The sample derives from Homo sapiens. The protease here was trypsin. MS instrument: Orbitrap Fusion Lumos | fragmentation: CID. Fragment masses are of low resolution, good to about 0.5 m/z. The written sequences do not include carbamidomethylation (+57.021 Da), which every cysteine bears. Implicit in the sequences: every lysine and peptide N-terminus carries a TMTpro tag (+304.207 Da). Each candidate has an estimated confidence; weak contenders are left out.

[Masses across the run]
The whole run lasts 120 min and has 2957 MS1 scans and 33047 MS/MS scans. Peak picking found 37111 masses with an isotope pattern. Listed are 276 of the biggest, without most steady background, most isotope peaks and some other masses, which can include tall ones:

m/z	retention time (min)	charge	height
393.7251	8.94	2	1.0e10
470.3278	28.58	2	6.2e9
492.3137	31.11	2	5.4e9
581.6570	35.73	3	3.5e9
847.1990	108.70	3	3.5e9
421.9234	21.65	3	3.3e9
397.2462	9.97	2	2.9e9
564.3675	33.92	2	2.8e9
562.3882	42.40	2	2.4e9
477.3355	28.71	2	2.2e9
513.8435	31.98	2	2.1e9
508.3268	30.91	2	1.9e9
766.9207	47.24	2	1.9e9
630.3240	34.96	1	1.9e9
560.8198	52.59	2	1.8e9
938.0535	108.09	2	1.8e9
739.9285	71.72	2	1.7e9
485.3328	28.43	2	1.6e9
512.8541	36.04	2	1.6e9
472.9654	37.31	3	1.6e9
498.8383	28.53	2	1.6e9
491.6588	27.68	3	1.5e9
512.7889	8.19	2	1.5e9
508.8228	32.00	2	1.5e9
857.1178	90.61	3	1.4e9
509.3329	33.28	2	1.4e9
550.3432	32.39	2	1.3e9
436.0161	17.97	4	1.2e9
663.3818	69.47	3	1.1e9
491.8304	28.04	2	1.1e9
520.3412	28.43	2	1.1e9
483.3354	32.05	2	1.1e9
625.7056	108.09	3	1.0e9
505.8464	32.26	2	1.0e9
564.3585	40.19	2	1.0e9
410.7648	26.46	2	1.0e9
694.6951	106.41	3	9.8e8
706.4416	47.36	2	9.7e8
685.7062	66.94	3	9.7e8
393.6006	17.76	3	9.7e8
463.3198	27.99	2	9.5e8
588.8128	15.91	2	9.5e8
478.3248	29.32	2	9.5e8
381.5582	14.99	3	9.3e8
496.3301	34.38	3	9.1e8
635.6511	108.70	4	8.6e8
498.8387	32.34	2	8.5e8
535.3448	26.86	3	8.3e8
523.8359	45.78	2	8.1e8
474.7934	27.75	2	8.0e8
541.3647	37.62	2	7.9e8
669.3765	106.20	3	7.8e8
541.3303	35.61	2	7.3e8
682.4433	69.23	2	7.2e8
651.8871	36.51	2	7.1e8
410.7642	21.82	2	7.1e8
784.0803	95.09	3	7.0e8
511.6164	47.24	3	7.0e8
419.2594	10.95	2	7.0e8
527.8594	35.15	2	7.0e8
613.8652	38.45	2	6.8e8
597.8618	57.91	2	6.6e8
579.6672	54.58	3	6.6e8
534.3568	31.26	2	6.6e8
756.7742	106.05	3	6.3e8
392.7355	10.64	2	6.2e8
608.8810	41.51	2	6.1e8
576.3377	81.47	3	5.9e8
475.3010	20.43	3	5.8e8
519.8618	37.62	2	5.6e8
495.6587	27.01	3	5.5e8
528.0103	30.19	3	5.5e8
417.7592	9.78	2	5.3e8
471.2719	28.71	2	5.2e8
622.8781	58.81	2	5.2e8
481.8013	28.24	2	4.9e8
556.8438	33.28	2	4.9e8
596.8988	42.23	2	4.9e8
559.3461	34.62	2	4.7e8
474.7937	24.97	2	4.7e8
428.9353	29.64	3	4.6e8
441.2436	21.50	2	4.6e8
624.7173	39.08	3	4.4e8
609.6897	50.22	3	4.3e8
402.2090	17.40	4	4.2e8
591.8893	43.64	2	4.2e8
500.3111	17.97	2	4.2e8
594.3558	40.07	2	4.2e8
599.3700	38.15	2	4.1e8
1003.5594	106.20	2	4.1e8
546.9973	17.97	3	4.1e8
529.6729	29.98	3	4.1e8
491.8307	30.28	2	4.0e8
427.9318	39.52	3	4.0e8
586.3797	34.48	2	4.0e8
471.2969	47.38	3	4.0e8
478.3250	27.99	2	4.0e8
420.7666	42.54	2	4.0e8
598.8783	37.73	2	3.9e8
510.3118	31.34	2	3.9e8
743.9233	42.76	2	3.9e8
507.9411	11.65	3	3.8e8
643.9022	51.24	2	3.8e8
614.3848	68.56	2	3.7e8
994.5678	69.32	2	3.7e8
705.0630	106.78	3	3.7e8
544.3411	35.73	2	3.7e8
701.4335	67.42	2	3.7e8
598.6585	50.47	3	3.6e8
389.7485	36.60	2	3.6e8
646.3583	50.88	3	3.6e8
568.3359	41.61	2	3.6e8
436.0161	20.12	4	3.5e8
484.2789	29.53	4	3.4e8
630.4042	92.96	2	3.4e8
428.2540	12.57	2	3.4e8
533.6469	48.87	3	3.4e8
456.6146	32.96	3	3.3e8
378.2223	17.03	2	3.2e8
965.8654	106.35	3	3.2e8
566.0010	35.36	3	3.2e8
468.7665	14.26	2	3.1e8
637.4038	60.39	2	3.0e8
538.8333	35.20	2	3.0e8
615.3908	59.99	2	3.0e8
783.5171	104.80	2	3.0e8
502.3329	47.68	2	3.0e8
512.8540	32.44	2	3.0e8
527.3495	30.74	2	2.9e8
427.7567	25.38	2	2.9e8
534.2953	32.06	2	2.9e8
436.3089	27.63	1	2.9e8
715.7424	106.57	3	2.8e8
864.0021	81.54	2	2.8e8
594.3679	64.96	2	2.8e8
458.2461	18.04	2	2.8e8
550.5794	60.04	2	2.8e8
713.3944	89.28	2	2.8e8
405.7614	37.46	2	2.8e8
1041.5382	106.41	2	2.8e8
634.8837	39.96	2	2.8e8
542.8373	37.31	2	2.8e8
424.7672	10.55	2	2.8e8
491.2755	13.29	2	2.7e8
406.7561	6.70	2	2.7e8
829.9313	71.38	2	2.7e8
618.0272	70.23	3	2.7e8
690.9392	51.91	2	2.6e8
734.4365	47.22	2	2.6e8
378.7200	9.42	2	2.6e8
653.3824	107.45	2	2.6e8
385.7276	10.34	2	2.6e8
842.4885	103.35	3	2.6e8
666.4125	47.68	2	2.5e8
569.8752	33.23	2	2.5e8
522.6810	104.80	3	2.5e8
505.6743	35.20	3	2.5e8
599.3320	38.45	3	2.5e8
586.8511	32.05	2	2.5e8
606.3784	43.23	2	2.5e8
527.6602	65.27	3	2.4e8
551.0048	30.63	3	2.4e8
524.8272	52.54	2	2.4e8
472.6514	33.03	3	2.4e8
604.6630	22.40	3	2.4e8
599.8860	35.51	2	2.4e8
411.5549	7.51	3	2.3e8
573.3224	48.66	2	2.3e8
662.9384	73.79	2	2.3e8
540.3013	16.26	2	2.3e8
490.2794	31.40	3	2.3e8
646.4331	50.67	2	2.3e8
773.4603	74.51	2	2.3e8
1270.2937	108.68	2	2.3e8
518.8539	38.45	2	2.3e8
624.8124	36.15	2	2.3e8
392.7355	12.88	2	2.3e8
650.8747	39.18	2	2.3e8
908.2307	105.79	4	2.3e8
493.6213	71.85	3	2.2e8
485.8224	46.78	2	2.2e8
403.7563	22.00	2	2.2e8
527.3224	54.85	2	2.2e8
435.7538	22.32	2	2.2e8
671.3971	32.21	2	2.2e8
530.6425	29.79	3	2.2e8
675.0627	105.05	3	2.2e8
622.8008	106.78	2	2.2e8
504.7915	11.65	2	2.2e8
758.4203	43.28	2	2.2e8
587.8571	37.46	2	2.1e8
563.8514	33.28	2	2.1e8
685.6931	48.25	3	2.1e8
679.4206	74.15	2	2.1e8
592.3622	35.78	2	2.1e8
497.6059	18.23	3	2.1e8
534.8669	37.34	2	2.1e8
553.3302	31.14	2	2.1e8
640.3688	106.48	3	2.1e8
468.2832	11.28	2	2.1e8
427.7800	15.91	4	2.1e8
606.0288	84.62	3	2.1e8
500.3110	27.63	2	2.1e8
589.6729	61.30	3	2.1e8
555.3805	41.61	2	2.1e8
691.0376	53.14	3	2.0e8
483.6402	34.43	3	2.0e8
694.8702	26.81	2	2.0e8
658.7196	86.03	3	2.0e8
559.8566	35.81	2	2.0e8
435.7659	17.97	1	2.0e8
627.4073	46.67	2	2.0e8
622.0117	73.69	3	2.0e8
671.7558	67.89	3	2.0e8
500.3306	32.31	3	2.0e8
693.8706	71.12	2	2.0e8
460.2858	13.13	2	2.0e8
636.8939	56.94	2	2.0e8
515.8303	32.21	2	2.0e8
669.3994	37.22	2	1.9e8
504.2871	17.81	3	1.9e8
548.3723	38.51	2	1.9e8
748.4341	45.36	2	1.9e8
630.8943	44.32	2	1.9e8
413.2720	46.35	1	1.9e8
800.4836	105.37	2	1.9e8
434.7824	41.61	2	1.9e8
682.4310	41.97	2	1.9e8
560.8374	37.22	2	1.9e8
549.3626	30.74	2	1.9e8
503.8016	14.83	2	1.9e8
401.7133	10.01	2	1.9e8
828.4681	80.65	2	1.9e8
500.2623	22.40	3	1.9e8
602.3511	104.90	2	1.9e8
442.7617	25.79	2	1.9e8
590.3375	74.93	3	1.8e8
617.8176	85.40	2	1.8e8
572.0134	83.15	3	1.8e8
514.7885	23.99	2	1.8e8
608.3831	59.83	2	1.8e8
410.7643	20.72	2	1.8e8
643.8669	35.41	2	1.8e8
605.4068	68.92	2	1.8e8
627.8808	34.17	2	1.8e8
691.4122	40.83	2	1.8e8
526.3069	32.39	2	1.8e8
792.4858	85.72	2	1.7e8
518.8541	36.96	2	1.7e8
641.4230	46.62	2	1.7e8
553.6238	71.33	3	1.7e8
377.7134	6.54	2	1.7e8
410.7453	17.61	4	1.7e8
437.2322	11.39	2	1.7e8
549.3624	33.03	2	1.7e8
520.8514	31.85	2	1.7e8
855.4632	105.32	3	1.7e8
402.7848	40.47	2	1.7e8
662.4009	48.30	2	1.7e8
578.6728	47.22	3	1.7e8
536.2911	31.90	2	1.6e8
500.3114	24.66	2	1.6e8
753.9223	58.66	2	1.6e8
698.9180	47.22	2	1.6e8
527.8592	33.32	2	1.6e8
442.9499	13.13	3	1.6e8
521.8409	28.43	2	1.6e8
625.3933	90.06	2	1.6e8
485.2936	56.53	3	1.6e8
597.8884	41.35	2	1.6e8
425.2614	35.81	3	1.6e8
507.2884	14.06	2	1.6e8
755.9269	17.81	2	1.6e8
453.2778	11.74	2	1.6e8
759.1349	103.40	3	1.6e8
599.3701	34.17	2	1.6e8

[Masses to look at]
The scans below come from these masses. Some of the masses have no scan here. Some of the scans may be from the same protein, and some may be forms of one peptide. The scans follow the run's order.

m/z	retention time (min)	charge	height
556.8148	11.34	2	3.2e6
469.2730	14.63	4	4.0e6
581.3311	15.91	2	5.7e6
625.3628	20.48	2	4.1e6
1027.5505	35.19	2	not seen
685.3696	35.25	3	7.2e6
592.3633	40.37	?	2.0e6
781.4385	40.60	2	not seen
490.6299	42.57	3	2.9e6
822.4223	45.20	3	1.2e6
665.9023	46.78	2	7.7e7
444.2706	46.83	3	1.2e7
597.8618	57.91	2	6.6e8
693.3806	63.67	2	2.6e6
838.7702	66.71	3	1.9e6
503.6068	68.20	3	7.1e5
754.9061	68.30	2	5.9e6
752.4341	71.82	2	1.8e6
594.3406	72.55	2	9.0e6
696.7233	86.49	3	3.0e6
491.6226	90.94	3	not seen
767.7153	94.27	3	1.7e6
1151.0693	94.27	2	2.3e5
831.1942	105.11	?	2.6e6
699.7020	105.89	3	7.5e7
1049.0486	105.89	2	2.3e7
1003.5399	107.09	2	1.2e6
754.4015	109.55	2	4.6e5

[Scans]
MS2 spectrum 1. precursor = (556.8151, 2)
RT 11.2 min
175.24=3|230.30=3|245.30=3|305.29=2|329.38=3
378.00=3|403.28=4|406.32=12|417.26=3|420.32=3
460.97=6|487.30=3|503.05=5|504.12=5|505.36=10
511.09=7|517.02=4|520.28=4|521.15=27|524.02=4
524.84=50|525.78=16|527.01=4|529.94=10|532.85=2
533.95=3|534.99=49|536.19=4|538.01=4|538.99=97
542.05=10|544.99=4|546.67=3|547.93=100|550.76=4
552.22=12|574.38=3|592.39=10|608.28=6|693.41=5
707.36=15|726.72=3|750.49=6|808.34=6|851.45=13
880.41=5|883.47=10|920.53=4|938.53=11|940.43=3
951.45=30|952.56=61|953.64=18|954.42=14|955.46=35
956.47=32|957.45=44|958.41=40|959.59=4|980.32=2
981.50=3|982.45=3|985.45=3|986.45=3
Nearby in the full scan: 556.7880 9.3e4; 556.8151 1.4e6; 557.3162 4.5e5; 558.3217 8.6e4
What it could be:
  TVSTGTSR, 99%
Matched peaks: 175.24 (y1); 403.28 (y4-17); 406.32 (b1); 420.32 (y4); 487.30 (b2-18); 505.36 (b2); 521.15 (y5); 547.93 (prec-18^2); 574.38 (b3-18); 592.39 (b3); 608.28 (y6); 693.41 (b4); 707.36 (y7); 750.49 (b5); 851.45 (b6); 920.53 (b7-18); 938.53 (b7)

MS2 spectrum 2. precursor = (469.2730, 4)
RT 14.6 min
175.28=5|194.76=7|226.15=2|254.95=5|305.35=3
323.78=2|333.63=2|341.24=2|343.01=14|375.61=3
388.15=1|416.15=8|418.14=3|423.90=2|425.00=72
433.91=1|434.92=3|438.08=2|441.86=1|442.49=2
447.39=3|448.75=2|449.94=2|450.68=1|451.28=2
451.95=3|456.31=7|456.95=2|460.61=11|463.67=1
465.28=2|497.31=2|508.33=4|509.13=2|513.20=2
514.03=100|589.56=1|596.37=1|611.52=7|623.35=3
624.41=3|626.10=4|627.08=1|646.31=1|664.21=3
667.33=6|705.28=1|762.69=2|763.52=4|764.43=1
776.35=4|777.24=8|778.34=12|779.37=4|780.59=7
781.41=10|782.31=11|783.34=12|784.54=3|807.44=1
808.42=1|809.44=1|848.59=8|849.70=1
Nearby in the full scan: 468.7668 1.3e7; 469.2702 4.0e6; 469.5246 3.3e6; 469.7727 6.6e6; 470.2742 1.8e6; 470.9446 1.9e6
What it could be: no peptide assigned

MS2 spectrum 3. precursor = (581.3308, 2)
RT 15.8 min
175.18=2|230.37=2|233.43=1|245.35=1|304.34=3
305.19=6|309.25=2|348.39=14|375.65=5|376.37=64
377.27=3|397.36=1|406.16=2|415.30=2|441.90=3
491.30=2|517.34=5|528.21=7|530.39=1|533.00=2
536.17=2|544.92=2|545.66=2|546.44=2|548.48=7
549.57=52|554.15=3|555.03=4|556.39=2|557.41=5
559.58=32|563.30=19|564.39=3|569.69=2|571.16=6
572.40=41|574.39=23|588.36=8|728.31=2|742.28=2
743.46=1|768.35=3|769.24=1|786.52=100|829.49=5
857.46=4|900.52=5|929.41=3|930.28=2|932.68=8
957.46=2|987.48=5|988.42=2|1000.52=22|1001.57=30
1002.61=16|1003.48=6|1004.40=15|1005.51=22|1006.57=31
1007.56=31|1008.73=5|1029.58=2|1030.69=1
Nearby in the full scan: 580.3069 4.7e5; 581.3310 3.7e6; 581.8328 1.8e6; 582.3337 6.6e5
What it could be:
  APTPGTASR, 99%
Matched peaks: 175.18 (y1); 348.39 (a1); 376.37 (b1); 377.27 (b1 iso1); 546.44 (a3); 556.39 (b3-18); 557.41 (b3-17); 572.40 (prec-18^2); 574.39 (b3); 588.36 (y6); 768.35 (y8-18); 769.24 (y8-18 iso1); 786.52 (y8); 829.49 (b6); 900.52 (b7); 987.48 (b8); 988.42 (b8 iso1)

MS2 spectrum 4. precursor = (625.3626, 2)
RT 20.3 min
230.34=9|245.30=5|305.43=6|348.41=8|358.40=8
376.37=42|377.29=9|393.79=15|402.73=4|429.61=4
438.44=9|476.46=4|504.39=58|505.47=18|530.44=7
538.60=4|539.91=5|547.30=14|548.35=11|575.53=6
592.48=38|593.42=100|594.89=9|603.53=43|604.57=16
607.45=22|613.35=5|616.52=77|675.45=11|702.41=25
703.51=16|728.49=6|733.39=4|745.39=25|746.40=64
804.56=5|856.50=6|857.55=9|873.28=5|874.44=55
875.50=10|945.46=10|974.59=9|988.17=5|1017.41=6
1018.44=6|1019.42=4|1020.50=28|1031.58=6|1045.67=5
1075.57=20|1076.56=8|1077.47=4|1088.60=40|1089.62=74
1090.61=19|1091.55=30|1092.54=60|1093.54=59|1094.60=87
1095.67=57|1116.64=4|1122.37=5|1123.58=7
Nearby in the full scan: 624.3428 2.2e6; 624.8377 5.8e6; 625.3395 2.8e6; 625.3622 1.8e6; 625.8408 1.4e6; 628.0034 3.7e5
What it could be:
  AQAASAAVTR, 99%
Matched peaks: 348.41 (a1); 376.37 (b1); 377.29 (b1 iso1); 476.46 (a2); 504.39 (b2); 505.47 (b2 iso1); 547.30 (a3); 575.53 (b3); 616.52 (prec-18^2); 675.45 (y7); 728.49 (y8-18); 733.39 (b5); 746.40 (y8); 804.56 (b6); 856.50 (y9-18); 857.55 (b7-18 or y9-17); 874.44 (y9); 974.59 (b8); 1075.57 (b9); 1076.56 (b9 iso1)

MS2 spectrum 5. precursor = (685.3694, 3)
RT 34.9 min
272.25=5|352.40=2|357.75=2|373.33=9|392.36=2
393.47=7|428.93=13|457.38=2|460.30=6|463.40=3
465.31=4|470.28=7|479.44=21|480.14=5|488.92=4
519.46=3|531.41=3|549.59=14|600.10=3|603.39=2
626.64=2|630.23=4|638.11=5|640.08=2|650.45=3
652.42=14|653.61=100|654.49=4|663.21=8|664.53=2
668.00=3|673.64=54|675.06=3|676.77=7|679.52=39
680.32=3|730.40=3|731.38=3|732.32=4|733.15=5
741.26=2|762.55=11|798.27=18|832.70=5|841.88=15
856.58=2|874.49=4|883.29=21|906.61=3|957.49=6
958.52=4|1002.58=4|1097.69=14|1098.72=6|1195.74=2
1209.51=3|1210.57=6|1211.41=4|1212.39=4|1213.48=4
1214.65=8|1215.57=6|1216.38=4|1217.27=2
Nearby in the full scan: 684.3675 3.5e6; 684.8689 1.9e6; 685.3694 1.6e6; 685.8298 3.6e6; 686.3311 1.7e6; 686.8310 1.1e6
What it could be:
  SPAGPAATPAQAQAASTPR, 99%
Matched peaks: 272.25 (y2); 373.33 (y3); 392.36 (b1); 428.93 (b7^2); 460.30 (y4); 465.31 (y9^2); 479.44 (b8^2); 531.41 (y5); 549.59 (y11^2); 679.52 (prec-18^3); 730.40 (y7); 762.55 (b14^2); 798.27 (b15^2); 841.88 (b16^2); 856.58 (b7); 883.29 (b17-18^2); 1097.69 (y11); 1098.72 (y11 iso1)

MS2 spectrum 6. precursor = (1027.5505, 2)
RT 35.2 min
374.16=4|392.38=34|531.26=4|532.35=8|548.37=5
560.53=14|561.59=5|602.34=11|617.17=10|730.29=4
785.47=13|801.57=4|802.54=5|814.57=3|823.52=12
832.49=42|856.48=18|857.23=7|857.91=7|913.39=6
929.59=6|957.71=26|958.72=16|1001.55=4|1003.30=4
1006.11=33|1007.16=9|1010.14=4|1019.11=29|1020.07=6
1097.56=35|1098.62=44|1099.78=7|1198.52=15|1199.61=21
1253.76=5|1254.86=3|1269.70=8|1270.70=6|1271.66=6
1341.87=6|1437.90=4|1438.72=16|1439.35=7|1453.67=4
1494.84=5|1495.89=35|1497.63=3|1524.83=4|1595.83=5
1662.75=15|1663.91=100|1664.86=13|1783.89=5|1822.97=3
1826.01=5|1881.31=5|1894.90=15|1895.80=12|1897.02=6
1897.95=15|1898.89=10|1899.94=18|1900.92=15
The same neutral mass as scan 5, in a different charge state and at about the same time. Shared peaks include that scan's b1, b7, y5, y7 and y11.
What it could be:
  SPAGPAATPAQAQAASTPR, 99%
Matched peaks: 392.38 (b1); 531.26 (y5); 532.35 (a3); 560.53 (b3); 561.59 (b3 iso1); 602.34 (y6); 617.17 (b4); 730.29 (y7); 785.47 (b6); 801.57 (y8); 856.48 (b7); 957.71 (b8); 958.72 (b8 iso1); 1097.56 (y11); 1198.52 (y12); 1253.76 (b11); 1254.86 (b11 iso1); 1269.70 (y13); 1270.70 (y13 iso1); 1437.90 (y15); 1494.84 (y16); 1662.75 (y18); 1663.91 (b16-18)

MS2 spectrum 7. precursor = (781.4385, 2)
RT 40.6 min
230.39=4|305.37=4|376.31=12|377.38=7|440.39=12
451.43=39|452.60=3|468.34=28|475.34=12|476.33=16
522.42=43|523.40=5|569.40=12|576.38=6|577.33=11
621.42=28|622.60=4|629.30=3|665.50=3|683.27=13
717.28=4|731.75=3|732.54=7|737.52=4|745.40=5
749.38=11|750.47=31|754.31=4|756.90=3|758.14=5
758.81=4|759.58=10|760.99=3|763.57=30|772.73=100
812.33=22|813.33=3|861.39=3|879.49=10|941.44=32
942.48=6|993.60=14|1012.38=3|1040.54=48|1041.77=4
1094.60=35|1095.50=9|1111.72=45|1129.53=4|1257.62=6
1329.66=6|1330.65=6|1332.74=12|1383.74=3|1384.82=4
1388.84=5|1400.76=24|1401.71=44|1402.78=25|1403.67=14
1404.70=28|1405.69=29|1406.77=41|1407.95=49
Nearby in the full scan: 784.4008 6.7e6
What it could be:
  YTNEEVAK, 99%
Matched peaks: 440.39 (a1 or y5^2); 451.43 (y1); 452.60 (y1 iso1); 468.34 (b1); 522.42 (y2); 523.40 (y2 iso1); 569.40 (b2); 621.42 (y3); 622.60 (y3 iso1); 665.50 (b3-18); 683.27 (b3); 732.54 (y4-18); 750.47 (y4); 772.73 (prec-18^2); 812.33 (b4); 813.33 (b4 iso1); 879.49 (y5); 941.44 (b5); 942.48 (b5 iso1); 993.60 (y6); 1040.54 (b6); 1094.60 (y7); 1095.50 (y7 iso1); 1111.72 (b7)

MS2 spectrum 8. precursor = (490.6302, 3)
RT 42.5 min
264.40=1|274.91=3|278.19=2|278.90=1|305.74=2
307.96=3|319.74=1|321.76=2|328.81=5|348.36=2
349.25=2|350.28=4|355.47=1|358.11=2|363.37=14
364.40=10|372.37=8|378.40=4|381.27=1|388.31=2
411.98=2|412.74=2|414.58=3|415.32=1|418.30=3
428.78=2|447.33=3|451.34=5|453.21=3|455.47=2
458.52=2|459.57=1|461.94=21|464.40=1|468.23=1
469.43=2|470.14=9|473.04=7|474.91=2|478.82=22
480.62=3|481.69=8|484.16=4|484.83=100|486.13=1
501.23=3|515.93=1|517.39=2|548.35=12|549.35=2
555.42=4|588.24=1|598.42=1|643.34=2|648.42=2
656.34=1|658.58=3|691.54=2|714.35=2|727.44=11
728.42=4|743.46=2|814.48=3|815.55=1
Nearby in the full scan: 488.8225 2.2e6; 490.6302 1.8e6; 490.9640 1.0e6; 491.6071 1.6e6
What it could be:
  LHTSPLTQIR, 90%
Matched peaks: 363.37 (b4-18^2); 372.37 (b4^2); 418.30 (b1); 458.52 (y8^2); 484.83 (prec-18^3); 555.42 (b2); 727.44 (y6); 728.42 (y6 iso1); 743.46 (b4); 814.48 (y7); 815.55 (y7 iso1)

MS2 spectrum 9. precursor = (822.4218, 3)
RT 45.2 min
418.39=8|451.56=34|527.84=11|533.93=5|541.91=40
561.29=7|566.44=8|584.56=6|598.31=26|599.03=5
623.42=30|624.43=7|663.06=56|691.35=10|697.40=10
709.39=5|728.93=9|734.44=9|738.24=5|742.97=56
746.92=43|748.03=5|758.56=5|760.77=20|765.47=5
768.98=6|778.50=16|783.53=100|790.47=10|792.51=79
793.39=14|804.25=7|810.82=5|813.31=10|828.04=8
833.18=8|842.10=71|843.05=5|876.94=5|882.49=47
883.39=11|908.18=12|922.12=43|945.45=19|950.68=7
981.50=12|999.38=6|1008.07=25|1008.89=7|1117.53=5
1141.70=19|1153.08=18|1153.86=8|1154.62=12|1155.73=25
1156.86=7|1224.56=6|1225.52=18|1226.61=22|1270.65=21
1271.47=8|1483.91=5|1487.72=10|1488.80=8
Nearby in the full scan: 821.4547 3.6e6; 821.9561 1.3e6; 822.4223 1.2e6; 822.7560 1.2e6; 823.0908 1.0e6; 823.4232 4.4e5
What it could be:
  QQQQQHIECVVCGDK, 99%
Matched peaks: 451.56 (y1); 541.91 (b6^2); 561.29 (b2); 566.44 (y2); 598.31 (b7^2); 623.42 (y3); 624.43 (y3 iso1); 663.06 (b8^2); 742.97 (b9^2); 760.77 (y10^2); 765.47 (y4-18); 783.53 (y4); 792.51 (b10^2); 833.18 (b11-18^2); 842.10 (b11^2); 882.49 (y5); 883.39 (y5 iso1); 922.12 (b12^2); 945.45 (b5); 950.68 (b13^2); 981.50 (y6); 1008.07 (b14^2 or y14-18^2); 1141.70 (y7); 1270.65 (y8); 1271.47 (y8 iso1)

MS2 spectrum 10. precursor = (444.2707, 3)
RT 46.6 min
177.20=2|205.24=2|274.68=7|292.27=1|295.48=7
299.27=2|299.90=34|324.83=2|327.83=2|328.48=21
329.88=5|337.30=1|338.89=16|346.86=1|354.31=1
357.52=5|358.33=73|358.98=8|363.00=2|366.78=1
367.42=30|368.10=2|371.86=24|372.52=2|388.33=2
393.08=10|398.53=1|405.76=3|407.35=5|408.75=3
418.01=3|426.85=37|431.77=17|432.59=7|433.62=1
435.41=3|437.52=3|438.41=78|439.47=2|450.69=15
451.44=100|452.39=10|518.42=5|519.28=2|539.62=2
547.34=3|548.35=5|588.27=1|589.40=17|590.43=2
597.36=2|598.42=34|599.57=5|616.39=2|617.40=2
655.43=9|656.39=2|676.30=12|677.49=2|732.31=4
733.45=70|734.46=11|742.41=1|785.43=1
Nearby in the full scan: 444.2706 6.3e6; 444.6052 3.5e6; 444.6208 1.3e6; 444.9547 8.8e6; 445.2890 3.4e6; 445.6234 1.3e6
What it could be:
  GGVASGFK, 98%
Matched peaks: 299.90 (y2^2); 328.48 (y3^2); 329.88 (b5-18^2); 338.89 (b5^2); 358.33 (b6-18^2); 367.42 (b6^2); 371.86 (y4^2); 407.35 (y5^2); 431.77 (b7-18^2); 438.41 (prec-18^3); 451.44 (y1); 452.39 (y1 iso1); 518.42 (b3); 519.28 (b3 iso1); 589.40 (b4); 590.43 (b4 iso1); 598.42 (y2); 599.57 (y2 iso1); 655.43 (y3); 656.39 (y3 iso1); 676.30 (b5); 677.49 (b5 iso1); 733.45 (b6); 734.46 (b6 iso1)

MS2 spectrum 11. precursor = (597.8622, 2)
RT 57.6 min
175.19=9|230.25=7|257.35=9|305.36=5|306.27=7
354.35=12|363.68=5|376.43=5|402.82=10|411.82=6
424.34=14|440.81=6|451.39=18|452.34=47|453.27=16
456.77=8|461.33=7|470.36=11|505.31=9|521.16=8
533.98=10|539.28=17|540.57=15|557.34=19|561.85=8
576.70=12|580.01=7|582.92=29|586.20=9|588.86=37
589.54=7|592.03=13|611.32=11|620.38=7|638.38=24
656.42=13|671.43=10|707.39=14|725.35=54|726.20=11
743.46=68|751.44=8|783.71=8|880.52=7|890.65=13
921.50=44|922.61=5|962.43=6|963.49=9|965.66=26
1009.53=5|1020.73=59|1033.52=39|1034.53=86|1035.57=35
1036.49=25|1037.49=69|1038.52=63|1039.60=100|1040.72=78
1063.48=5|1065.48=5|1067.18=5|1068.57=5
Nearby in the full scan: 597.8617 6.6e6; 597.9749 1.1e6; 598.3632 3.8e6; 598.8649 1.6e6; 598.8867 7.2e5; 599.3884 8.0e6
What it could be:
  FSVSPVVR, 99%
Matched peaks: 175.19 (y1); 424.34 (a1); 452.34 (b1); 470.36 (y4); 521.16 (b2-18); 539.28 (b2); 557.34 (y5); 588.86 (prec-18^2); 620.38 (b3-18); 638.38 (b3); 656.42 (y6); 707.39 (b4-18); 725.35 (b4); 726.20 (b4 iso1); 743.46 (y7); 921.50 (b6); 922.61 (b6 iso1); 1020.73 (b7)

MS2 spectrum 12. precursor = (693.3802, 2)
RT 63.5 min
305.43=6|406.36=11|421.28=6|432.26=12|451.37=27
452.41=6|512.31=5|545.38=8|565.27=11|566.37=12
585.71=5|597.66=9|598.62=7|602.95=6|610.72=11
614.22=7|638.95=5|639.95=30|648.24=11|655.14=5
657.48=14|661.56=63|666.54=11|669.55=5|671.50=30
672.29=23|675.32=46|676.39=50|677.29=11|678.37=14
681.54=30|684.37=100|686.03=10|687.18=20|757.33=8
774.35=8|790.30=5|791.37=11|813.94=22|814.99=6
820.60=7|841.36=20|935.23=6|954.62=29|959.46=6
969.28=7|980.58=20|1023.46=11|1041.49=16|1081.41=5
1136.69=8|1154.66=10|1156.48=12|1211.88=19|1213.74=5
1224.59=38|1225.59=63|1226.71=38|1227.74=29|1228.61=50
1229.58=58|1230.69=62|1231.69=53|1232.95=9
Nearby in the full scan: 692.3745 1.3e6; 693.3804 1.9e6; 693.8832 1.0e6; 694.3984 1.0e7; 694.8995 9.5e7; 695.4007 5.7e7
What it could be:
  TCQFLSIGR, 99%
Matched peaks: 406.36 (b1); 432.26 (y4); 545.38 (y5); 566.37 (b2); 666.54 (a3); 676.39 (b3-18); 684.37 (prec-18^2); 820.60 (y7); 841.36 (b4); 954.62 (b5); 980.58 (y8); 1023.46 (b6-18); 1041.49 (b6); 1136.69 (b7-18); 1154.66 (b7); 1211.88 (b8)

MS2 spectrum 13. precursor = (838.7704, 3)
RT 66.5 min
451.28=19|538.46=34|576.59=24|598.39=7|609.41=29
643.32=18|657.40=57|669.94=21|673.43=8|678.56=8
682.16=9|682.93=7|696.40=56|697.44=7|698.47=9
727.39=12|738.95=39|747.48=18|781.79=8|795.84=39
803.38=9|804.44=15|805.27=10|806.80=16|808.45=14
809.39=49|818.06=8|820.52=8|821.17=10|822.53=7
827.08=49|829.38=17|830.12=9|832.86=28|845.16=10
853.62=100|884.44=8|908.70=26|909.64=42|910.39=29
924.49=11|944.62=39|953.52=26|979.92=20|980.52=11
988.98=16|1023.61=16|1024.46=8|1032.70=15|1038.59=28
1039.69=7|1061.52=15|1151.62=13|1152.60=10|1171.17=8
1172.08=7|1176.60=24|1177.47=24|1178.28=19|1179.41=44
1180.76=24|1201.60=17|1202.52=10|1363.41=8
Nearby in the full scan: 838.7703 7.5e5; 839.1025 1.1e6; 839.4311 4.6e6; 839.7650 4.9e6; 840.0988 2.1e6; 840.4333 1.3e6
What it could be:
  SLLEGQEDHYNN[Deamidated]LSASK, 98%
Matched peaks: 451.28 (y1); 538.46 (y2); 609.41 (y3); 657.40 (b9^2); 669.94 (y9^2); 696.40 (y4); 697.44 (y4 iso1); 727.39 (y10^2); 738.95 (b10^2); 747.48 (b4); 795.84 (b11^2); 804.44 (b5); 805.27 (b5 iso1); 809.39 (y5); 832.86 (prec-18^3); 853.62 (b12^2); 884.44 (y13^2); 909.64 (b13^2); 924.49 (y6); 944.62 (b14-18^2); 953.52 (b14^2); 988.98 (b15^2); 1023.61 (b16-18^2); 1032.70 (b16^2); 1038.59 (y7); 1039.69 (y7 iso1); 1061.52 (b7); 1176.60 (b8); 1201.60 (y8); 1202.52 (y8 iso1)

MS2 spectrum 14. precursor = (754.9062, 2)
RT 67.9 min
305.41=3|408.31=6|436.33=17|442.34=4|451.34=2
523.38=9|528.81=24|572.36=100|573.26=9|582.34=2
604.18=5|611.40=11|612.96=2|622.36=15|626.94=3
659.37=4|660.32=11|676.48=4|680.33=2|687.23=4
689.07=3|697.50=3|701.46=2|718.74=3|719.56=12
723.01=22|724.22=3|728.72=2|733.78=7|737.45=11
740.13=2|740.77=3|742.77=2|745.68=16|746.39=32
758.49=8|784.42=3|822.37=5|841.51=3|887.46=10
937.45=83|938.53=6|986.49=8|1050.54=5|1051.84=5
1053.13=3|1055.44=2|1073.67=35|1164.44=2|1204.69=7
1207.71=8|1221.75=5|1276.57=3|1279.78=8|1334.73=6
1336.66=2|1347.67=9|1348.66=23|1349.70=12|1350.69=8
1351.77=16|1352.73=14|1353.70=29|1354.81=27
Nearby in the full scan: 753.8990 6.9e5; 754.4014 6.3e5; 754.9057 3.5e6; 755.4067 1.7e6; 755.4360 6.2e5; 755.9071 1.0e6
What it could be:
  MSVEADINGLR, 99%
Matched peaks: 408.31 (a1); 436.33 (b1); 442.34 (y4-17); 523.38 (b2); 572.36 (y5); 573.26 (y5 iso1); 622.36 (b3); 746.39 (prec-18^2); 758.49 (y7); 822.37 (b5); 887.46 (y8); 937.45 (b6); 938.53 (b6 iso1); 986.49 (y9); 1050.54 (b7); 1073.67 (y10); 1204.69 (b9-17); 1221.75 (b9); 1334.73 (b10)

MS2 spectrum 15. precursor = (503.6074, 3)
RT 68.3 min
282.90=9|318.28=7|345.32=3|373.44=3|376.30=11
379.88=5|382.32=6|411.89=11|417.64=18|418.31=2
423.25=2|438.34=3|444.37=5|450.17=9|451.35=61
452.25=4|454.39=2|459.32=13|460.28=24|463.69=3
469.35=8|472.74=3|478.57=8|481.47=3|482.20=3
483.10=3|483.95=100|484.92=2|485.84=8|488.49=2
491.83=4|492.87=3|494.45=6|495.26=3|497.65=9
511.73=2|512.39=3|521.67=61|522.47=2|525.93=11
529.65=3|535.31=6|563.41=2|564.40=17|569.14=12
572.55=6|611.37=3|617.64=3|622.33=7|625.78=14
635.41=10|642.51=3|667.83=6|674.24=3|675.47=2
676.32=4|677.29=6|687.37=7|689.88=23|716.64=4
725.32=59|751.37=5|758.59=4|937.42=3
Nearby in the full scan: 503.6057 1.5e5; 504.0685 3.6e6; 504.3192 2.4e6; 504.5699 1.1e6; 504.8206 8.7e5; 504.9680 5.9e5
What it could be:
  MSVEADINGLR, 90%
Matched peaks: 345.32 (y3); 376.30 (b4^2); 379.88 (y7^2); 411.89 (b5^2); 444.37 (y8^2); 459.32 (y4); 460.28 (b6-18^2); 469.35 (b6^2); 497.65 (prec-18^3); 525.93 (b7^2); 622.33 (b3); 687.37 (y6); 751.37 (b4); 937.42 (b6)

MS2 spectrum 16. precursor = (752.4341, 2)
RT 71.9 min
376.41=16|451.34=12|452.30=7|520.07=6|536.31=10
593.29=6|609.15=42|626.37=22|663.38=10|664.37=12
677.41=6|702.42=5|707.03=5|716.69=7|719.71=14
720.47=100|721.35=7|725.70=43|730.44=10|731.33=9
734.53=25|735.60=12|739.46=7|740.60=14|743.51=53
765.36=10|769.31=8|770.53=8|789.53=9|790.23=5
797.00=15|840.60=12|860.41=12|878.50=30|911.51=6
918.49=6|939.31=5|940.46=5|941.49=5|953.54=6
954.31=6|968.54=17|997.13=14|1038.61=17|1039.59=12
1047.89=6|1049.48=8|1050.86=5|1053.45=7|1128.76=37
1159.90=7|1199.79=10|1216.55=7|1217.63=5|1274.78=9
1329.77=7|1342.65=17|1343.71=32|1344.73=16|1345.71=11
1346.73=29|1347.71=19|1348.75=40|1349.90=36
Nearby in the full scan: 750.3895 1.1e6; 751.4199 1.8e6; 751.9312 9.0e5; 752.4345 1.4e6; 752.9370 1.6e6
What it could be:
  ACGATLPALGLR, 99%
Matched peaks: 376.41 (b1); 536.31 (b2); 593.29 (b3); 626.37 (y6); 664.37 (b4); 739.46 (y7); 743.51 (prec-18^2); 765.36 (b5); 840.60 (y8); 860.41 (b6-18); 878.50 (b6); 911.51 (y9); 968.54 (y10); 1128.76 (y11); 1159.90 (b9); 1216.55 (b10); 1217.63 (b10 iso1); 1329.77 (b11)

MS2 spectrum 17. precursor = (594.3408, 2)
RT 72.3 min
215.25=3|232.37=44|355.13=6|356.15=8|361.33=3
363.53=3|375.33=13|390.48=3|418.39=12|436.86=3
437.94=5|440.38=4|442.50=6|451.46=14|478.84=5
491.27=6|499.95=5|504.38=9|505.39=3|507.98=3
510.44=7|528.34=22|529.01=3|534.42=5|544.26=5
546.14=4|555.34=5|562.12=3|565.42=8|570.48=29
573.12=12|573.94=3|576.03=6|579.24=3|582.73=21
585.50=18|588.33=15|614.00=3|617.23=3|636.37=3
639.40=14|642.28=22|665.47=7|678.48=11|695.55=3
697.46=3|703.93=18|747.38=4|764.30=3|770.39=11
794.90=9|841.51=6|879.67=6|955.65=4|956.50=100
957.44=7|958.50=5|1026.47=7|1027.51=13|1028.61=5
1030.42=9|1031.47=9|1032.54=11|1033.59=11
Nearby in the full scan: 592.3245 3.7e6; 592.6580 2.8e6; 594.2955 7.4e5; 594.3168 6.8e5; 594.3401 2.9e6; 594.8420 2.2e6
What it could be:
  IFIYDGR, 85%
  another sequence or form, 15%
Matched peaks: 232.37 (y2); 390.48 (a1); 418.39 (b1); 565.42 (b2); 585.50 (prec-18^2); 678.48 (b3); 770.39 (y6); 841.51 (b4); 956.50 (b5); 957.44 (b5 iso1)

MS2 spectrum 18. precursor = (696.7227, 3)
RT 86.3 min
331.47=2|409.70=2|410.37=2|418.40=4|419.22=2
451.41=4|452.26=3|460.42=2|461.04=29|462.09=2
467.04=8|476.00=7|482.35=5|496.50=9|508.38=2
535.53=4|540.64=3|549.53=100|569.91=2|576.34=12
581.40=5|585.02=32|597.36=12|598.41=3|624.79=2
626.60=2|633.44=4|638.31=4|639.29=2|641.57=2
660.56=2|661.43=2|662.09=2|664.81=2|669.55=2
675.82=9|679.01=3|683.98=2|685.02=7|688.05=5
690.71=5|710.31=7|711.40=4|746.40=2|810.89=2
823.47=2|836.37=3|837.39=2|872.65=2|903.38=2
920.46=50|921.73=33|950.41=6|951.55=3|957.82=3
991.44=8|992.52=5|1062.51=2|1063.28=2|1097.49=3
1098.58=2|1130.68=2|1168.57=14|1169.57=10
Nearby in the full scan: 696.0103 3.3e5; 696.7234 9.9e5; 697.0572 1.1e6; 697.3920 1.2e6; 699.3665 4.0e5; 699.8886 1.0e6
What it could be:
  LYGPTNFAPIIN[Deamidated]HVAR, 98%
Matched peaks: 461.04 (y8^2); 482.35 (y4); 496.50 (y9^2); 549.53 (b7^2); 581.40 (b2); 585.02 (b8^2); 597.36 (y5); 598.41 (y5 iso1); 633.44 (b9^2); 638.31 (b3); 639.29 (b3 iso1); 710.31 (y6); 711.40 (y6 iso1); 836.37 (b5); 837.39 (b5 iso1); 872.65 (b13^2); 920.46 (y8); 921.73 (b14^2); 950.41 (b6); 951.55 (b6 iso1); 991.44 (y9); 992.52 (y9 iso1); 1097.49 (b7); 1098.58 (b7 iso1); 1168.57 (b8); 1169.57 (b8 iso1)

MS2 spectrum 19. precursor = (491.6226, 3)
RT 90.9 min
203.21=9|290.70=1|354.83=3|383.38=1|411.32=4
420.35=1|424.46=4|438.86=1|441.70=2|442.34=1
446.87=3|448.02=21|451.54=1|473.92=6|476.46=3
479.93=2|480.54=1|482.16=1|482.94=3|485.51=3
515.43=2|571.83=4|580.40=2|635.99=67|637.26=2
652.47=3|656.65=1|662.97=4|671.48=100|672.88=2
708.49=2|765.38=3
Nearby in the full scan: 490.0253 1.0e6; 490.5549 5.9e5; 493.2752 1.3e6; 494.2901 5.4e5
What it could be:
  FGAQLAHIQAL, 99%
Matched peaks: 203.21 (y2); 411.32 (b5^2); 446.87 (b6^2); 482.94 (y9^2); 515.43 (b7^2); 571.83 (b8^2); 580.40 (b3); 635.99 (b9^2); 652.47 (y6); 671.48 (b10^2); 708.49 (b4); 765.38 (y7)

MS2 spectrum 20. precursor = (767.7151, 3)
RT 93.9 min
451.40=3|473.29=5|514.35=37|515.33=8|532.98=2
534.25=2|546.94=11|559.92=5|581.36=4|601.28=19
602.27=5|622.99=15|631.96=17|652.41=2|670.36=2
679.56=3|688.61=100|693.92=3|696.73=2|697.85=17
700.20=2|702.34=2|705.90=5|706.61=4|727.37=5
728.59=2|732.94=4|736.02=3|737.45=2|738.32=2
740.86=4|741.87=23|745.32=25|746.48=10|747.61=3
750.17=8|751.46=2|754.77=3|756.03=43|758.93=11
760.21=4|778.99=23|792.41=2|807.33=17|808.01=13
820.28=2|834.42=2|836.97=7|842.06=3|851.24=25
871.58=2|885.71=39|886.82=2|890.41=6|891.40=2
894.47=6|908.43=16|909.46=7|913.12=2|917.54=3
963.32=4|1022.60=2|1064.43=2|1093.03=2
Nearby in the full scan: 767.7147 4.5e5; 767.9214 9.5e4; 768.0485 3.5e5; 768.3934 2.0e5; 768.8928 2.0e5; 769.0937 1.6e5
What it could be:
  DNPAQDFSTLYGSSPLER, 99%
Matched peaks: 514.35 (y4); 515.33 (y4 iso1); 534.25 (b2); 546.94 (b7^2); 601.28 (y5); 602.27 (y5 iso1); 631.96 (b9-18^2); 688.61 (b10-18^2); 702.34 (b4); 745.32 (y7); 746.48 (y7 iso1); 778.99 (b11^2); 807.33 (b12^2); 851.24 (b13^2); 885.71 (b14-18^2); 890.41 (y8-18); 908.43 (y8); 909.46 (y8 iso1)

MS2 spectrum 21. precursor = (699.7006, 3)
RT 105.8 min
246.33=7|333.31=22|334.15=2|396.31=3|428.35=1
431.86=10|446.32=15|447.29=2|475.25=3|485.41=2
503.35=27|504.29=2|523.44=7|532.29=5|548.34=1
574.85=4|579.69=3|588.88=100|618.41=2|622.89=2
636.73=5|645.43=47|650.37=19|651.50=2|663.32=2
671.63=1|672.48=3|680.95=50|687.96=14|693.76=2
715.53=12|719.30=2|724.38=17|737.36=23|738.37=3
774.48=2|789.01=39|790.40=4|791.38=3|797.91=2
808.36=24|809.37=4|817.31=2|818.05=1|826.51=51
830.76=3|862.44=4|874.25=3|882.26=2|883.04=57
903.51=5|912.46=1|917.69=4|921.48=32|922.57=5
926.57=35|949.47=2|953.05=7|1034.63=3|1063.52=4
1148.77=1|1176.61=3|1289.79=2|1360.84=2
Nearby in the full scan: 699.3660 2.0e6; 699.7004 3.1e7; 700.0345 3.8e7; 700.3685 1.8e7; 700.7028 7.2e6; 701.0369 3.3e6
What it could be:
  GDADQASNILASFGLSAR, 99%
Matched peaks: 246.33 (y2); 333.31 (y3); 431.86 (b6^2); 446.32 (y4); 447.29 (y4 iso1); 503.35 (y5); 504.29 (y5 iso1); 574.85 (y11^2); 588.88 (b9^2); 645.43 (b10^2); 650.37 (y6); 651.50 (y6 iso1); 680.95 (b11^2); 693.76 (prec-18^3); 715.53 (b12-18^2); 724.38 (b12^2); 737.36 (y7); 738.37 (y7 iso1); 774.48 (b5-17); 789.01 (b13-18^2); 790.40 (y8-18); 808.36 (y8); 809.37 (y8 iso1); 826.51 (b14^2); 862.44 (b6); 883.04 (b15^2); 903.51 (y9-18); 917.69 (b16-18^2); 921.48 (y9); 922.57 (y9 iso1); 926.57 (b16^2); 953.05 (b17-18^2); 1034.63 (y10); 1063.52 (b8); 1176.61 (b9)

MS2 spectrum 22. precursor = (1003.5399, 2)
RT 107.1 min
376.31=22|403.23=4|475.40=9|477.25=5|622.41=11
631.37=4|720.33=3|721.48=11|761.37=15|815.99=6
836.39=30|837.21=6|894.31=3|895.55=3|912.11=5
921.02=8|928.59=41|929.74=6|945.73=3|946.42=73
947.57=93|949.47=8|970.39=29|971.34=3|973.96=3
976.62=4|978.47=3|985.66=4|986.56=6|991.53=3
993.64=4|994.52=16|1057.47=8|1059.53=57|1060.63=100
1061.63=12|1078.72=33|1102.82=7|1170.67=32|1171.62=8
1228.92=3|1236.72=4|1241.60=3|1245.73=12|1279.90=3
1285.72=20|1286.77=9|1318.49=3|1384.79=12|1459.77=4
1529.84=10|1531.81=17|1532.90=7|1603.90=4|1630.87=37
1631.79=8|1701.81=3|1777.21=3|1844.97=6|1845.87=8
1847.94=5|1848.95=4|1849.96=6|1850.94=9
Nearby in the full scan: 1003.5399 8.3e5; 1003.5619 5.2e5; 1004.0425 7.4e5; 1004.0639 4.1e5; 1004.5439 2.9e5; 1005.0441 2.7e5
What it could be:
  QTQVSVLPEGGETPLF, 85%
  another sequence or form, 15%
Matched peaks: 376.31 (y3); 477.25 (y4); 720.33 (y7); 761.37 (b4); 946.42 (y9); 947.57 (b6); 994.52 (prec-18^2); 1059.53 (y10); 1060.63 (b7); 1061.63 (b7 iso1); 1245.73 (y12); 1286.77 (b9); 1529.84 (b12); 1630.87 (b13); 1631.79 (b13 iso1)

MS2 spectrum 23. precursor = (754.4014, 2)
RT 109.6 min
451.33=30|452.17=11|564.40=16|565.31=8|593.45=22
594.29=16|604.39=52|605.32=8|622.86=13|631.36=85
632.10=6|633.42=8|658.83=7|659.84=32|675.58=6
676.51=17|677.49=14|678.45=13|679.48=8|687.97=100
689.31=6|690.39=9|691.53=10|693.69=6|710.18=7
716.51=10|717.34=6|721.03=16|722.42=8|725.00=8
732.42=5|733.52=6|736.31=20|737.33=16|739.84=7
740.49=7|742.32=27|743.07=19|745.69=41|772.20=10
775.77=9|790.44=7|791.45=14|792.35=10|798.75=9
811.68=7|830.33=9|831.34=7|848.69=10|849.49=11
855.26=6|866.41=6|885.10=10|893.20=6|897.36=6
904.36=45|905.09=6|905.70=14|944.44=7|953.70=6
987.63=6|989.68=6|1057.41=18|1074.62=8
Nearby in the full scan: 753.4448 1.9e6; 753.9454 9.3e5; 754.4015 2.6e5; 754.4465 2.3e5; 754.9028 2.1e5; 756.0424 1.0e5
What it could be:
  EGIPALDNFLD, 50%
  another sequence or form, 50%
Matched peaks: 604.39 (b3); 736.31 (y6); 745.69 (prec-18^2); 772.20 (b5); 790.44 (y7-17); 904.36 (y8); 1057.41 (y10-17); 1074.62 (y10)

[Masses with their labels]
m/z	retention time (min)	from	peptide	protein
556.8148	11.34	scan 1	TVSTGTSR	OPTN
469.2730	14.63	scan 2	unknown	-
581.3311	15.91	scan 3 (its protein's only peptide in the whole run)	APTPGTASR	VWA1 (rests on one peptide)
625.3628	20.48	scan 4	AQAASAAVTR	VARS1
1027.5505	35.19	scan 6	SPAGPAATPAQAQAASTPR	TCOF1
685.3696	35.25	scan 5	SPAGPAATPAQAQAASTPR	TCOF1
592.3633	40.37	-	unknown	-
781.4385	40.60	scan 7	YTNEEVAK	MATR3
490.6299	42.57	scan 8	LHTSPLTQIR	PPWD1
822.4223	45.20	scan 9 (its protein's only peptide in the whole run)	QQQQQHIECVVCGDK	NR2F2 (rests on one peptide)
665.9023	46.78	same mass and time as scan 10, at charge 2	GGVASGFK	GSN
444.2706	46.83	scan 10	GGVASGFK	GSN
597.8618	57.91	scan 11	FSVSPVVR	EEF2
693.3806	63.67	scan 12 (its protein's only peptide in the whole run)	TCQFLSIGR	RMND1 (rests on one peptide)
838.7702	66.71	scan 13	SLLEGQEDHYNN[Deamidated]LSASK	KRT19 (or a close relative)
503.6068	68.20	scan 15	MSVEADINGLR	KRT19 (or a close relative)
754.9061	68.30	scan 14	MSVEADINGLR	KRT19 (or a close relative)
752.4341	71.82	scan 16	ACGATLPALGLR	VARS1
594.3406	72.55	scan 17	IFIYDGR	PPWD1
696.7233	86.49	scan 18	LYGPTNFAPIIN[Deamidated]HVAR	CPNE1
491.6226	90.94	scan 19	FGAQLAHIQAL	KRT19 (or a close relative)
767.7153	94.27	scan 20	DNPAQDFSTLYGSSPLER	MED1
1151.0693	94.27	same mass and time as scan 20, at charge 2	DNPAQDFSTLYGSSPLER	MED1
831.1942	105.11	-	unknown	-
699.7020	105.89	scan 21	GDADQASNILASFGLSAR	MATR3
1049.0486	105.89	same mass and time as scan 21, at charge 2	GDADQASNILASFGLSAR	MATR3
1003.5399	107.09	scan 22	QTQVSVLPEGGETPLF	GSN
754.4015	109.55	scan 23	EGIPALDNFLD (uncertain)	EEF2, if the peptide is right

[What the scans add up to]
- Scans 4 and 16: 2 peptides of Valine--tRNA ligase (VARS1, P26640). These scans cover residues 111-122 and 686-695 of its 1264 residues.
- Scans 7 and 21: 2 peptides of Matrin-3 (MATR3, P43243). These scans cover residues 103-120 and 810-817 of its 847 residues.
- Scans 8 and 17: 2 peptides of Peptidylprolyl isomerase domain and WD repeat-containing protein 1 (PPWD1, Q96BP3). These scans cover residues 203-209 and 221-230 of its 646 residues.
- Scans 10 and 22: 2 peptides of Gelsolin (GSN, P06396). These scans cover residues 170-177 and 374-389 of its 782 residues.
- Scans 13, 14, 15 and 19: 3 peptides of Keratin, type I cytoskeletal 19 (KRT19, P08727). These scans cover residues 177-187, 331-341 and 382-398 of its 400 residues. 1 of the peptides could also come from a close relative.